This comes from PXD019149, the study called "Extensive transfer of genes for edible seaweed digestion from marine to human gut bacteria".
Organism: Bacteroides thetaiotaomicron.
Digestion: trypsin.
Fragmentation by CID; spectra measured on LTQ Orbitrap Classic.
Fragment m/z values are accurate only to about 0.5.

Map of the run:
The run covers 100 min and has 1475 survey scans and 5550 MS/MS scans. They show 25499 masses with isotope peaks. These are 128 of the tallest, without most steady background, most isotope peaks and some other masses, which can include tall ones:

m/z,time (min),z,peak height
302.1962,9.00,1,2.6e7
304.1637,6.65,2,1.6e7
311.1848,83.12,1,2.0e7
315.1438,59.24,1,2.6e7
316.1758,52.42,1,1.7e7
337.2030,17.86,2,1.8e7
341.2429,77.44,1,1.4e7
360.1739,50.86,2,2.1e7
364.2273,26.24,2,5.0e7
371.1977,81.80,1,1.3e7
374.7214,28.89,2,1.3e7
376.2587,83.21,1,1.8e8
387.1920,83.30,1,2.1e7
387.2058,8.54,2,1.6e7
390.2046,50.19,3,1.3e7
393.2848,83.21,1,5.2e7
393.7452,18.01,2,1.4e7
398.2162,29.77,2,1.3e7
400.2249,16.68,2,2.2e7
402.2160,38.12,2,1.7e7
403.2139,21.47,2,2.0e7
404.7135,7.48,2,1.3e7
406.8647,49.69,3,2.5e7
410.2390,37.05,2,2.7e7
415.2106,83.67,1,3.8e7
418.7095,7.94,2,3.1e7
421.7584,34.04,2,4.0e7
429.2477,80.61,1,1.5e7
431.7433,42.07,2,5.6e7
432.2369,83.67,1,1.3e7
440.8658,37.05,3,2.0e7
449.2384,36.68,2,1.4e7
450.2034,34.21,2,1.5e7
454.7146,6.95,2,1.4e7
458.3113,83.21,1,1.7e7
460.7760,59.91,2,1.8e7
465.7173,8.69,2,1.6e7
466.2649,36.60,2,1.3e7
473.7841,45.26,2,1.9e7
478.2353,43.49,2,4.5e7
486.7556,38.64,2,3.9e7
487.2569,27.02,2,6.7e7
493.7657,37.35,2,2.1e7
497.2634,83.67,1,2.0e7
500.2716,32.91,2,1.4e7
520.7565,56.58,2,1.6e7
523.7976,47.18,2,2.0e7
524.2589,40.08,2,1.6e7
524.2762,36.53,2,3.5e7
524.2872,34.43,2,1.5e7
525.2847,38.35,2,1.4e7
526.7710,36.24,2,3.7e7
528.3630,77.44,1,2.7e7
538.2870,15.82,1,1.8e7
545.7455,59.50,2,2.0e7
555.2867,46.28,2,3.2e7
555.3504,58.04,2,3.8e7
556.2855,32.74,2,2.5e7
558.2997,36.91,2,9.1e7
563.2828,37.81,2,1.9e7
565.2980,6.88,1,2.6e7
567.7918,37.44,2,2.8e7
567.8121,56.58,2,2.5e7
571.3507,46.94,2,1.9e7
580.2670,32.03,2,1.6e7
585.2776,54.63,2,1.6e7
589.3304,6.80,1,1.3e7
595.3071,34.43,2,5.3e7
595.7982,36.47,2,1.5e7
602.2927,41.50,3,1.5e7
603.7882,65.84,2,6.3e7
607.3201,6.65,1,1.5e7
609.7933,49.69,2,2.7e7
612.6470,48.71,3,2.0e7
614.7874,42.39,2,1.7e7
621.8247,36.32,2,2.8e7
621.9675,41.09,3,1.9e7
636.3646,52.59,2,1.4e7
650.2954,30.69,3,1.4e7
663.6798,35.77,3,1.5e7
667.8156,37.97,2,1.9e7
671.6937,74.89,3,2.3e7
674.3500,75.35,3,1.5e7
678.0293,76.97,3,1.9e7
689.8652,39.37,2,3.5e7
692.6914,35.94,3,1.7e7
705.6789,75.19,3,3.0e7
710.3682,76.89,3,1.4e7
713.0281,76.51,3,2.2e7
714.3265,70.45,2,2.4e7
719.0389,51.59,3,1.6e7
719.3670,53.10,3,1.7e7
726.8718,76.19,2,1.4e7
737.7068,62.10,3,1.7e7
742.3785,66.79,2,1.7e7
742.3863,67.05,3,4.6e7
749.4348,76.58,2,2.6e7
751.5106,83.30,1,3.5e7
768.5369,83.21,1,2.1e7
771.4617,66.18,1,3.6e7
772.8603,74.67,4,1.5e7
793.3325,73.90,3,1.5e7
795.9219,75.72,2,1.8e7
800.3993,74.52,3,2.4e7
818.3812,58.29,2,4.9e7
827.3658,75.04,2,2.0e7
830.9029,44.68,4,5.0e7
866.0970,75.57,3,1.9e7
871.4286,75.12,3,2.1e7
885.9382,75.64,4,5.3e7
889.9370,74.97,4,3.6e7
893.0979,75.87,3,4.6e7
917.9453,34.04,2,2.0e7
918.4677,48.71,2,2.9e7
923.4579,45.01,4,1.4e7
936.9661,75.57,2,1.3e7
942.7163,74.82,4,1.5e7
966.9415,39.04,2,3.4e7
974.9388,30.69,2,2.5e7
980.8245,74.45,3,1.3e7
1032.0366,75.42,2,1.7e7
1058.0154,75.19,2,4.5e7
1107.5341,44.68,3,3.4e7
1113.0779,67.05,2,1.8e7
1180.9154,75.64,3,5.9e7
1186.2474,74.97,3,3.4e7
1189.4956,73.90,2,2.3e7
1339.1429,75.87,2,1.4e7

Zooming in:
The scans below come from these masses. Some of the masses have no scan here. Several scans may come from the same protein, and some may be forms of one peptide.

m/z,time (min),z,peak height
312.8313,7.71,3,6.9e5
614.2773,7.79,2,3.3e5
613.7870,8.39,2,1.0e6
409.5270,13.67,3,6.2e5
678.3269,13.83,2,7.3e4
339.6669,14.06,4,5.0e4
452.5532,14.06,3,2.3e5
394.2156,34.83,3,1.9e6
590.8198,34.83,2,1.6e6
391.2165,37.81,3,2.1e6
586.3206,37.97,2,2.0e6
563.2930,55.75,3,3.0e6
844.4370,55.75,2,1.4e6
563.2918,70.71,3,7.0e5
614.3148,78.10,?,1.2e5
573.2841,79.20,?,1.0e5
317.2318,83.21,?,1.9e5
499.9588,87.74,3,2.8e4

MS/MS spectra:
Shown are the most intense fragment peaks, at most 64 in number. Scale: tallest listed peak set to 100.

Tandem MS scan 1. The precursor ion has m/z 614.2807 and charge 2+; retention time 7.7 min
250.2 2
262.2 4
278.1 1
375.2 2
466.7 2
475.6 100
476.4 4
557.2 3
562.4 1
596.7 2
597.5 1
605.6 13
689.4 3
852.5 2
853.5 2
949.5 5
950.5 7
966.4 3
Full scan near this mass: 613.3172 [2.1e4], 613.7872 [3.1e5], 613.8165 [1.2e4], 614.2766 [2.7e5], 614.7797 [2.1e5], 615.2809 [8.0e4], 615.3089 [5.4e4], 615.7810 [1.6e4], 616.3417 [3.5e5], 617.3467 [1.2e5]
Best candidate: NYPPGQHGN(deam)SR 0.80; NYPPGQ(deam)HGNSR 0.05
Interpreted peaks under the best match:
mz,ion
250.2,a_2
262.2,y_2
278.1,b_2
375.2,b_3
475.6,y_9 2+
557.2,y_10 2+
605.6,precursor-H2O 2+
853.5,y_8
949.5,b_9-NH3
950.5,y_9
966.4,b_9

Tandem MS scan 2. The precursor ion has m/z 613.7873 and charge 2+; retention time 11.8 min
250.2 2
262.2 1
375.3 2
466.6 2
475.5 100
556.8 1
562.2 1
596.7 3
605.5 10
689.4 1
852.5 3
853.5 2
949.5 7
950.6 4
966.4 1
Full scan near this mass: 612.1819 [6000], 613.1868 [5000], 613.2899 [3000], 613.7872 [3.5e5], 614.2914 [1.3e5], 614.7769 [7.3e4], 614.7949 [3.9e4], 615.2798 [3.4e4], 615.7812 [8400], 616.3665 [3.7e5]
Best candidate: NYPPGQHGNSR 0.90
Interpreted peaks:
mz,ion
250.2,a_2
262.2,y_2
475.5,y_9 2+
852.5,y_8
853.5,y_8 13C
949.5,y_9
950.6,y_9 13C

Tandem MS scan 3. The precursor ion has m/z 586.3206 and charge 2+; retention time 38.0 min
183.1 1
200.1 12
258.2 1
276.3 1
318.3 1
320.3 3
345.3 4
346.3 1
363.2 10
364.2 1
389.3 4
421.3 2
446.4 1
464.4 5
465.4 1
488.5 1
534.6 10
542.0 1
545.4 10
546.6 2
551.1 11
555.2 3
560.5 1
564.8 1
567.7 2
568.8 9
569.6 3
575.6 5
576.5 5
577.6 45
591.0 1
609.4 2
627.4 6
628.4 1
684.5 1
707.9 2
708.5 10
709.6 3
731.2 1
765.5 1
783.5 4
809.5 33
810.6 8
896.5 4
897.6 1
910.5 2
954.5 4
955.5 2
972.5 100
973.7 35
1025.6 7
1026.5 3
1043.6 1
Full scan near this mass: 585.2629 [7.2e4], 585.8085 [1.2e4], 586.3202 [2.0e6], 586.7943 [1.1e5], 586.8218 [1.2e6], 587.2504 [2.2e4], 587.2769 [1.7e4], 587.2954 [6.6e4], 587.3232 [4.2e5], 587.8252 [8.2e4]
Best candidate: AKYTYGVLEK 0.99
Interpreted peaks:
mz,ion
200.1,b_2
345.3,b_3-H2O
363.2,b_3
364.2,b_3 13C
389.3,y_3
464.4,b_4
465.4,b_4 13C
545.4,y_5
546.6,y_5 13C
551.1,y_9 2+
577.6,precursor-H2O 2+
627.4,b_5
628.4,b_5 13C
708.5,y_6
709.6,y_6 13C
783.5,b_7
809.5,y_7
810.6,y_7 13C
896.5,b_8
897.6,b_8 13C
954.5,y_8-H2O
972.5,y_8
973.7,y_8 13C
1025.6,b_9
1026.5,b_9 13C

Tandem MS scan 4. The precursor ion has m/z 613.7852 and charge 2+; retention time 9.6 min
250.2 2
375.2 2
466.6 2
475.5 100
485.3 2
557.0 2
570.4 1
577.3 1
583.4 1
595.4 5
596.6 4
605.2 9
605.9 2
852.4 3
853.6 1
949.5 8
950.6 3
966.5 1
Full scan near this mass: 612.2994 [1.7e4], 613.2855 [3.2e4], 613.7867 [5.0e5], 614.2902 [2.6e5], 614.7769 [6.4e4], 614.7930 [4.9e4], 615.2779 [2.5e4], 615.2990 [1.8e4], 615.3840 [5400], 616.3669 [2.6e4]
Same precursor as scan 2, but 2 min earlier. Recurring here: scan 2's y_8, y_9 and y_9 2+.
Best candidate: NYPPGQHGNSR 0.90
Interpreted peaks:
mz,ion
250.2,a_2
375.2,b_3
475.5,y_9 2+
557.0,y_10 2+
852.4,y_8
853.6,y_8 13C
949.5,y_9
950.6,y_9 13C

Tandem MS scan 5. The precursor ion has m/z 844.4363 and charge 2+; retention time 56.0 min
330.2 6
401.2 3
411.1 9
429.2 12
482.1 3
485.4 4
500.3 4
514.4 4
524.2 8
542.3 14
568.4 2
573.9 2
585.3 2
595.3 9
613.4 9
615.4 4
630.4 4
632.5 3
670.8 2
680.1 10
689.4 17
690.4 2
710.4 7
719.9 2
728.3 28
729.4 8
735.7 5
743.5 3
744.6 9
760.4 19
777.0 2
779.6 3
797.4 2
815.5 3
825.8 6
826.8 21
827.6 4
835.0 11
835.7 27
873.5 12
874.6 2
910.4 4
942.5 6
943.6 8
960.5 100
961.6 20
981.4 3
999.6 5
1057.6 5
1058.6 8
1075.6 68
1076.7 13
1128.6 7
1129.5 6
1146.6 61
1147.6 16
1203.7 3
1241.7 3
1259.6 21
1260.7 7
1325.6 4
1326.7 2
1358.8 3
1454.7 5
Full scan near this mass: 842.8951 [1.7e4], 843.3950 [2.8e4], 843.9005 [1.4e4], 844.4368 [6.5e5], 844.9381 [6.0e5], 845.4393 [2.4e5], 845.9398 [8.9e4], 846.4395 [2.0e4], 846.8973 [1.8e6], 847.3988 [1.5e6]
Best candidate: SLEVIAN(deam)SLAGFNHSK 0.99
Interpreted peaks:
mz,ion
330.2,b_3
401.2,a_4
411.1,b_4-H2O
429.2,b_4
485.4,y_4
514.4,a_5
542.3,b_5
573.9,y_11 2+
595.3,b_6-H2O
613.4,b_6
615.4,y_5-NH3
630.4,y_12 2+
632.5,y_5
680.1,y_13 2+
689.4,y_6
690.4,y_6 13C
710.4,b_7-H2O
728.3,b_7
729.4,b_7 13C
743.5,y_7-NH3
744.6,y_14 2+
760.4,y_7
797.4,b_8-H2O
815.5,b_8
835.7,precursor-H2O 2+
873.5,y_8
874.6,y_8 13C
910.4,b_9-H2O
942.5,y_9-H2O
943.6,y_9-NH3
960.5,y_9
961.6,y_9 13C
999.6,b_10
1057.6,y_10-H2O
1058.6,y_10-NH3
1075.6,y_10
1076.7,y_10 13C
1128.6,y_11-H2O
1146.6,y_11
1147.6,y_11 13C
1203.7,b_12
1241.7,y_12-H2O
1259.6,y_12
1260.7,y_12 13C
1358.8,y_13
1454.7,b_14

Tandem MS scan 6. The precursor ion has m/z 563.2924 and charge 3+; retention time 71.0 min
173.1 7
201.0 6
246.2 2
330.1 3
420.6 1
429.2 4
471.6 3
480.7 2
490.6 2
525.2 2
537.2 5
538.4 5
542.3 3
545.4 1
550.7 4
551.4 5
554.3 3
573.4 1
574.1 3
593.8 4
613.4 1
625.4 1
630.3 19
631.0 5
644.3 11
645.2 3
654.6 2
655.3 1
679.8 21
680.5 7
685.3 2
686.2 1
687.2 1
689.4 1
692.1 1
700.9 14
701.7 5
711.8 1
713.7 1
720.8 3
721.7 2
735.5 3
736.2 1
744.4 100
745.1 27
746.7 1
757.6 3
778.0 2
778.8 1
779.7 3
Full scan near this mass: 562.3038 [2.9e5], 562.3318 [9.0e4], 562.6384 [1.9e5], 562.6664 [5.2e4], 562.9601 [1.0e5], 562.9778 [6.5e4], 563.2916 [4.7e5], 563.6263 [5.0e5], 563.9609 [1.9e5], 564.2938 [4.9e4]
Same neutral mass as scan 5, at another charge, but 15 min later. The peaks in common include that scan's b_3, b_4, b_5, y_12 2+, y_13 2+ and y_14 2+.
Best candidate: SLEVIAN(deam)SLAGFNHSK 0.85
Interpreted peaks:
mz,ion
173.1,a_2
201.0,b_2
330.1,b_3
429.2,b_4
542.3,b_5
630.3,y_12 2+
679.8,y_13 2+
744.4,y_14 2+

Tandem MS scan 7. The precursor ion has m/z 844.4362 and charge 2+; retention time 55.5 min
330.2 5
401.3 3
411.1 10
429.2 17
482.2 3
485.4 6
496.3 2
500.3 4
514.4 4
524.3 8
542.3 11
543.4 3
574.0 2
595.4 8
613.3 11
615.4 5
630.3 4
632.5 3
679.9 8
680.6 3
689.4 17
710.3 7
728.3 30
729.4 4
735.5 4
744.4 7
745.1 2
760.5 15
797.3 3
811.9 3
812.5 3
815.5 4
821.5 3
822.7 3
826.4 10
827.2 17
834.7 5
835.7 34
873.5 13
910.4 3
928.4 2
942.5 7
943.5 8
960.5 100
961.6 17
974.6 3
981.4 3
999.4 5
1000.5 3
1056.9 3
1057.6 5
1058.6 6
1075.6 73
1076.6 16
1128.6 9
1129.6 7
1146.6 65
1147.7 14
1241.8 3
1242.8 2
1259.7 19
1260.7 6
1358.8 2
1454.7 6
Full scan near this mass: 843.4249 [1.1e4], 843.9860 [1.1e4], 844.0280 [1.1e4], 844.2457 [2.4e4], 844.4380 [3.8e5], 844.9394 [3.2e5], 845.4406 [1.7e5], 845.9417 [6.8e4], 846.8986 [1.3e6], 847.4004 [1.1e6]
Same precursor as scan 5 and at about the same time. Recurring here: that scan's y_10, y_11, y_11 2+, y_12, y_12 2+, y_13, y_13 2+ and y_14 2+.
Best candidate: SLEVIAN(deam)SLAGFNHSK 0.99
Interpreted peaks:
mz,ion
330.2,b_3
401.3,a_4
411.1,b_4-H2O
429.2,b_4
485.4,y_4
514.4,a_5
524.3,b_5-H2O
542.3,b_5
543.4,b_5 13C
574.0,y_11 2+
595.4,b_6-H2O
613.3,b_6
615.4,y_5-NH3
630.3,y_12 2+
632.5,y_5
679.9,y_13 2+
689.4,y_6
710.3,b_7-H2O
728.3,b_7
729.4,b_7 13C
744.4,y_14 2+
760.5,y_7
797.3,b_8-H2O
815.5,b_8
835.7,precursor-H2O 2+
873.5,y_8
910.4,b_9-H2O
928.4,b_9
942.5,y_9-H2O
943.5,y_9-NH3
960.5,y_9
961.6,y_9 13C
981.4,b_10-H2O
999.4,b_10
1000.5,b_10 13C
1057.6,y_10-H2O
1058.6,y_10-NH3
1075.6,y_10
1076.6,y_10 13C
1128.6,y_11-H2O
1146.6,y_11
1147.7,y_11 13C
1241.8,y_12-H2O
1259.7,y_12
1260.7,y_12 13C
1358.8,y_13
1454.7,b_14

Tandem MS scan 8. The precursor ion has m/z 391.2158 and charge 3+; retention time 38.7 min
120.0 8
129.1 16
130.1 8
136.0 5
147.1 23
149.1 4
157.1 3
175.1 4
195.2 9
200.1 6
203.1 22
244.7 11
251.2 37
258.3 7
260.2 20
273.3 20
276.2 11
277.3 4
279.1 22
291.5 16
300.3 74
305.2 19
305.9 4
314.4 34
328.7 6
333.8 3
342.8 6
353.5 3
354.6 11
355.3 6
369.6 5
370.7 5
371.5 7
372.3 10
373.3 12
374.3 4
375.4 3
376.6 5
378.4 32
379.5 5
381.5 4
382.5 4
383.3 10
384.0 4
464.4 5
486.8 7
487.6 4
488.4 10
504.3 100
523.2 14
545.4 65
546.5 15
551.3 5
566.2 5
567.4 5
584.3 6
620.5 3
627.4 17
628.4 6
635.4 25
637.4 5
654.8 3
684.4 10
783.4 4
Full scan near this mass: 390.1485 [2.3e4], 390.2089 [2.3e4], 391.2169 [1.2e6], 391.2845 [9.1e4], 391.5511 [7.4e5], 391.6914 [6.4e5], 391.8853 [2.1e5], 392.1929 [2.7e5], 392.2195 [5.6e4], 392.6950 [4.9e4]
Same neutral mass as scan 3, in a different charge state. The peaks in common include that scan's b_2, b_4, b_5, b_7 and y_5.
Best candidate: AKYTYGVLEK 0.99
Interpreted peaks:
mz,ion
129.1,y_1-H2O
136.0,Y immonium
147.1,y_1
195.2,y_3 2+
200.1,b_2
244.7,y_4 2+
258.3,y_2-H2O
273.3,y_5 2+
276.2,y_2
305.2,b_5-H2O 2+
314.4,b_5 2+
342.8,b_6 2+
354.6,y_6 2+
372.3,y_3-NH3
383.3,b_7-H2O 2+
464.4,b_4
488.4,y_4
504.3,b_9-H2O 2+
545.4,y_5
546.5,y_5 13C
627.4,b_5
628.4,b_5 13C
684.4,b_6
783.4,b_7

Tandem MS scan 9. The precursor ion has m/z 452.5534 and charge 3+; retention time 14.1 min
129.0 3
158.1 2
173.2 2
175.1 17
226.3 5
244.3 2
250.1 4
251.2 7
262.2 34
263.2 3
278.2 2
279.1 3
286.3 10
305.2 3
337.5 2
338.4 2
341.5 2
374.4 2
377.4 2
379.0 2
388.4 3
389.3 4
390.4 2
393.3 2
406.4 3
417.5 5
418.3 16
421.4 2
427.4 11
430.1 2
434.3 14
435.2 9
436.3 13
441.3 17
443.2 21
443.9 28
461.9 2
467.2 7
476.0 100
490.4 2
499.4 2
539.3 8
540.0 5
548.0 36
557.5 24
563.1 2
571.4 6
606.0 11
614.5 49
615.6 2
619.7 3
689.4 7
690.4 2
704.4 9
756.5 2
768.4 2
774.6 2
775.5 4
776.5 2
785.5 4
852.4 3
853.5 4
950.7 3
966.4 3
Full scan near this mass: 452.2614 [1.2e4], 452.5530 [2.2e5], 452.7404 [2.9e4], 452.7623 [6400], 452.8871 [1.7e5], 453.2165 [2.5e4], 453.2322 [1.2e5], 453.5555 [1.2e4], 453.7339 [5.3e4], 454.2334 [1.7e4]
Best candidate: KNYPPGQHGN(deam)SR 0.99
Interpreted peaks:
mz,ion
158.1,y_1-NH3
175.1,y_1
262.2,y_2
286.3,y_5 2+
389.3,b_3-NH3
406.4,b_3
418.3,y_8-H2O 2+
427.4,y_8 2+
434.3,y_4
476.0,y_9 2+
548.0,b_10 2+
557.5,y_10 2+
571.4,y_5
614.5,y_11 2+
756.5,y_7
785.5,b_7
853.5,y_8

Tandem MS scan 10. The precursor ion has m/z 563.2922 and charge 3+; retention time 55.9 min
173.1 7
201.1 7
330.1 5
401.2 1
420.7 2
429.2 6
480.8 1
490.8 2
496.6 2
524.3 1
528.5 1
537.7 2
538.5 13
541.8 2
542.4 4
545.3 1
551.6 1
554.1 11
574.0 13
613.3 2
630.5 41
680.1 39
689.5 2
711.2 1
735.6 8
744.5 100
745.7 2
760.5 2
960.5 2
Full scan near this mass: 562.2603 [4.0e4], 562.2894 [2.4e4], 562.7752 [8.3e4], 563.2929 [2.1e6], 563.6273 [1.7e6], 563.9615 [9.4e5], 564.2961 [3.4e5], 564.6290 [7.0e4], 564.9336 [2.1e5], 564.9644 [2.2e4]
Same precursor as scan 6, but 15 min earlier. Shared peaks include scan 6's b_2, b_3, b_4, b_5, y_12 2+, y_13 2+ and y_14 2+.
Best candidate: SLEVIAN(deam)SLAGFNHSK 0.98
Interpreted peaks:
mz,ion
173.1,a_2
201.1,b_2
330.1,b_3
429.2,b_4
496.6,y_14 3+
538.5,y_10 2+
542.4,b_5
574.0,y_11 2+
613.3,b_6
630.5,y_12 2+
680.1,y_13 2+
735.6,y_14-H2O 2+
744.5,y_14 2+
960.5,y_9

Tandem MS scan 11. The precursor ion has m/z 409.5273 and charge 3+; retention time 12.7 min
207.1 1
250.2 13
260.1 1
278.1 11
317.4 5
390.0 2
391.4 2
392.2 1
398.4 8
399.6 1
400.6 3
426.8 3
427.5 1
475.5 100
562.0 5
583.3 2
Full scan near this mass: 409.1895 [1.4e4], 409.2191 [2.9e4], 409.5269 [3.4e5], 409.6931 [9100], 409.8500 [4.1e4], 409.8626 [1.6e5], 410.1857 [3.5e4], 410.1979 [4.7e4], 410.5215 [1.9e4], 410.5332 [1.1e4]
Best candidate: NYPPGQHGNSR 0.60
Interpreted peaks:
mz,ion
250.2,a_2
278.1,b_2
317.4,y_9 3+
475.5,y_9 2+

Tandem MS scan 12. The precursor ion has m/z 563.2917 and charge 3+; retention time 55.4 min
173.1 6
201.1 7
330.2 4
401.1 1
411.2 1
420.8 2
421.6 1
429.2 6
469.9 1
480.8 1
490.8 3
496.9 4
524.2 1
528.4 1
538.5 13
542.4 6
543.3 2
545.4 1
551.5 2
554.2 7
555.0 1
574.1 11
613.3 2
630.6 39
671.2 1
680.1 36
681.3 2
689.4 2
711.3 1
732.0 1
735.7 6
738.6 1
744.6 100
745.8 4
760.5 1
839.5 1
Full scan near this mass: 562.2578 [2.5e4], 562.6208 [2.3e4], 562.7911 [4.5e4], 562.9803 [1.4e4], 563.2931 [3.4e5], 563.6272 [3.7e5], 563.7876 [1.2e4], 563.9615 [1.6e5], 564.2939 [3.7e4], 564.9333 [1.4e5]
Same precursor as scan 10 and at about the same time. Recurring here: scan 10's b_4, b_5, y_10 2+, y_11 2+, y_12 2+, y_13 2+, y_14 2+ and y_14 3+.
Best candidate: SLEVIAN(deam)SLAGFNHSK 0.98
Interpreted peaks:
mz,ion
173.1,a_2
201.1,b_2
330.2,b_3
429.2,b_4
496.9,y_14 3+
538.5,y_10 2+
542.4,b_5
543.3,b_5 13C
574.1,y_11 2+
630.6,y_12 2+
680.1,y_13 2+
744.6,y_14 2+

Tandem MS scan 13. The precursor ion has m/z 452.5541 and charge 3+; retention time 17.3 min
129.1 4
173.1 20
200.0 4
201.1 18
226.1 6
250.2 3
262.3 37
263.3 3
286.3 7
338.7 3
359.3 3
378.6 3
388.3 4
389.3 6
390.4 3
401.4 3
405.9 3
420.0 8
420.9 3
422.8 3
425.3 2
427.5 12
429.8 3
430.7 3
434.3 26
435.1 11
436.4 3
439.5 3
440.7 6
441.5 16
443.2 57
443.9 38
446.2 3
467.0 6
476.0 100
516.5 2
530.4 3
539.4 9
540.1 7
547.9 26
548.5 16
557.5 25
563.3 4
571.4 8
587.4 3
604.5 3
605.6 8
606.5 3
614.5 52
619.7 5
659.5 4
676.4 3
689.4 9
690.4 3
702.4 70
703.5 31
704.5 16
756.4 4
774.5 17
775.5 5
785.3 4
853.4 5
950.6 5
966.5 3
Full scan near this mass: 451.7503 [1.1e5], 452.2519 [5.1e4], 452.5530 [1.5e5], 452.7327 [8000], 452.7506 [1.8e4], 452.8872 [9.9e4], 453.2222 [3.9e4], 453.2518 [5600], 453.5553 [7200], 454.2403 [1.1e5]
Same precursor as scan 9, but 3 min later. The peaks in common include scan 9's y_4, y_5, y_7, y_8, y_8 2+, y_9 2+, y_10 2+ and y_11 2+.
Best candidate: KNYPPGQHGN(deam)SR 0.99
Interpreted peaks:
mz,ion
262.3,y_2
359.3,y_3-H2O
388.3,b_3-H2O
427.5,y_8 2+
434.3,y_4
435.1,y_4 13C
476.0,y_9 2+
547.9,b_10 2+
557.5,y_10 2+
571.4,y_5
605.6,y_11-H2O 2+
614.5,y_11 2+
756.4,y_7
853.4,y_8
950.6,y_9

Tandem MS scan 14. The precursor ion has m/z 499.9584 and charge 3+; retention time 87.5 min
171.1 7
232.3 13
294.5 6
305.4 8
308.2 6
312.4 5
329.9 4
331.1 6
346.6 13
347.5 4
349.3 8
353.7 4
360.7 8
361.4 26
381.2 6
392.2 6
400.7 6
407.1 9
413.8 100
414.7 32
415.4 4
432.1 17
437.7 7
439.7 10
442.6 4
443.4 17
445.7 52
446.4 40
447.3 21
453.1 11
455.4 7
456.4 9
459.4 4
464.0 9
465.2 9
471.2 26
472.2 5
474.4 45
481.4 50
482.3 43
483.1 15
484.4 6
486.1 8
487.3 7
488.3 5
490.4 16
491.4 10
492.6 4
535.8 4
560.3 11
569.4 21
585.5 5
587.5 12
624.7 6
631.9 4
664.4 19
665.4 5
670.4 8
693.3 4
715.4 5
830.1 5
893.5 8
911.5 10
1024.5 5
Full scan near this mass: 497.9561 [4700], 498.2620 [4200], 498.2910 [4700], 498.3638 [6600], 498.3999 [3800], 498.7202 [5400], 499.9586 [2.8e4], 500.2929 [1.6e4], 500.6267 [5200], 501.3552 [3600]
Best candidate: GITGEVLLQLLEGR 0.99
Interpreted peaks:
mz,ion
171.1,b_2
232.3,y_2
294.5,y_5 2+
361.4,y_3
456.4,b_9 2+ or y_4-H2O
471.2,y_8 2+
474.4,y_4
569.4,b_11 2+ or y_5-H2O
585.5,y_10 2+
587.5,y_5
664.4,y_12 2+
670.4,b_7
715.4,y_6

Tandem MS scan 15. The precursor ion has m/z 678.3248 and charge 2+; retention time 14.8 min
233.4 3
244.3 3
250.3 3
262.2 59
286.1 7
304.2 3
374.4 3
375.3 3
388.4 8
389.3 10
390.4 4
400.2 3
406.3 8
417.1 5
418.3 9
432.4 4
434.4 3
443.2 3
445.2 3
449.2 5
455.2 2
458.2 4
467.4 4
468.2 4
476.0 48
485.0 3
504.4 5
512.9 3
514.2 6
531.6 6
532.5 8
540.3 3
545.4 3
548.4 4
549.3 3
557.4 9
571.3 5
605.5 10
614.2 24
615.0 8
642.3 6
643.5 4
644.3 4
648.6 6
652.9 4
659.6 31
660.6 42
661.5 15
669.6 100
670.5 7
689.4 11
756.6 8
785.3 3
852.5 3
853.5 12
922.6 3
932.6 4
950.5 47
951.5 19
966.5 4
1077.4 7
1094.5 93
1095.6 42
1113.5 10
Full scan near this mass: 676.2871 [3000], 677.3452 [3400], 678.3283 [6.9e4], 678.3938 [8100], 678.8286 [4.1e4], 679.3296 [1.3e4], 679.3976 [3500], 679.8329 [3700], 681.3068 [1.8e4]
The same neutral mass as scan 9, in a different charge state. Recurring here: scan 9's b_7, y_2, y_5, y_7, y_8, y_9 2+, y_10 2+ and y_11 2+.
Best candidate: KNYPPGQHGN(deam)SR 0.99
Interpreted peaks:
mz,ion
262.2,y_2
388.4,b_3-H2O
389.3,b_3-NH3
390.4,b_3-NH3 13C
406.3,b_3
418.3,y_8-H2O 2+
476.0,y_9 2+
557.4,y_10 2+
571.3,y_5
605.5,y_11-H2O 2+
614.2,y_11 2+
669.6,precursor-H2O 2+
756.6,y_7
785.3,b_7
853.5,y_8
922.6,b_8
950.5,y_9
951.5,y_9 13C
1094.5,b_10
1095.6,b_10 13C
1113.5,y_10

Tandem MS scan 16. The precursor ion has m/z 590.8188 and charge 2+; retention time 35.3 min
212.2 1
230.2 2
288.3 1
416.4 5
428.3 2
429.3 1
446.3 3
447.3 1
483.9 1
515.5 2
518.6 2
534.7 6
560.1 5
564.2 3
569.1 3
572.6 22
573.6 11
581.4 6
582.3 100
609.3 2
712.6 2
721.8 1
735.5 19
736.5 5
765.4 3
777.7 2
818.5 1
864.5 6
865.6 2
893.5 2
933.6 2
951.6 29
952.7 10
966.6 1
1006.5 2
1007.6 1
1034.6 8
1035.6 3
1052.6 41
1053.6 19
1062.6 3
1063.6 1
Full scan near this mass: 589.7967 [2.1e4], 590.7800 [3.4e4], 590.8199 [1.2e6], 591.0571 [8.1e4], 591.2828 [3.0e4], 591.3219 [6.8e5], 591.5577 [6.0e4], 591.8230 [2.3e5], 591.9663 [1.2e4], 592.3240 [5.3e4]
Best candidate: KTSEYGVQLR 0.99
Interpreted peaks:
mz,ion
230.2,b_2
288.3,y_2
416.4,y_3
428.3,b_4-H2O
446.3,b_4
447.3,b_4 13C
515.5,y_4
581.4,a_5
582.3,precursor-H2O 2+
609.3,b_5
735.5,y_6
736.5,y_6 13C
765.4,b_7
864.5,y_7
865.6,y_7 13C
893.5,b_8
933.6,y_8-H2O
951.6,y_8
952.7,y_8 13C
1006.5,b_9
1007.6,b_9 13C
1034.6,y_9-H2O
1052.6,y_9
1053.6,y_9 13C

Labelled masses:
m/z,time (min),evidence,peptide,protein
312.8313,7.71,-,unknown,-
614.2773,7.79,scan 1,NYPPGQHGN(deam)SR (site uncertain),rpsD
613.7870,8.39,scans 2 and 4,NYPPGQHGNSR,rpsD
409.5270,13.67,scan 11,NYPPGQHGNSR (uncertain),"rpsD, if the peptide is right"
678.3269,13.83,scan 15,KNYPPGQHGN(deam)SR,rpsD
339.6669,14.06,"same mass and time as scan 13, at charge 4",KNYPPGQHGN(deam)SR,rpsD
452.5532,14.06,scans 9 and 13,KNYPPGQHGN(deam)SR,rpsD
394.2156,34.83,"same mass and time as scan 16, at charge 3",KTSEYGVQLR,rpsD
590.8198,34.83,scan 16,KTSEYGVQLR,rpsD
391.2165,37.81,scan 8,AKYTYGVLEK,rpsD
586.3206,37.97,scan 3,AKYTYGVLEK,rpsD
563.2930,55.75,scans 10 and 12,SLEVIAN(deam)SLAGFNHSK,rpsD
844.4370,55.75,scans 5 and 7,SLEVIAN(deam)SLAGFNHSK,rpsD
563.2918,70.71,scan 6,SLEVIAN(deam)SLAGFNHSK,rpsD
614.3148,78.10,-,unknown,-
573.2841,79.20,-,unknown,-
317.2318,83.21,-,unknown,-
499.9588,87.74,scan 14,GITGEVLLQLLEGR,rpsD

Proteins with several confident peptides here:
- Scans 1, 2, 3, 4, 5, 6, 7, 8, 9, 10, 12, 13, 14, 15 and 16: 6 peptides of Small ribosomal subunit protein uS4 (rpsD, Q8A4A1). These scans cover residues 29-40, 43-52, 57-66, 80-93 and 147-162 of its 201 residues. Scan 11 may belong here too.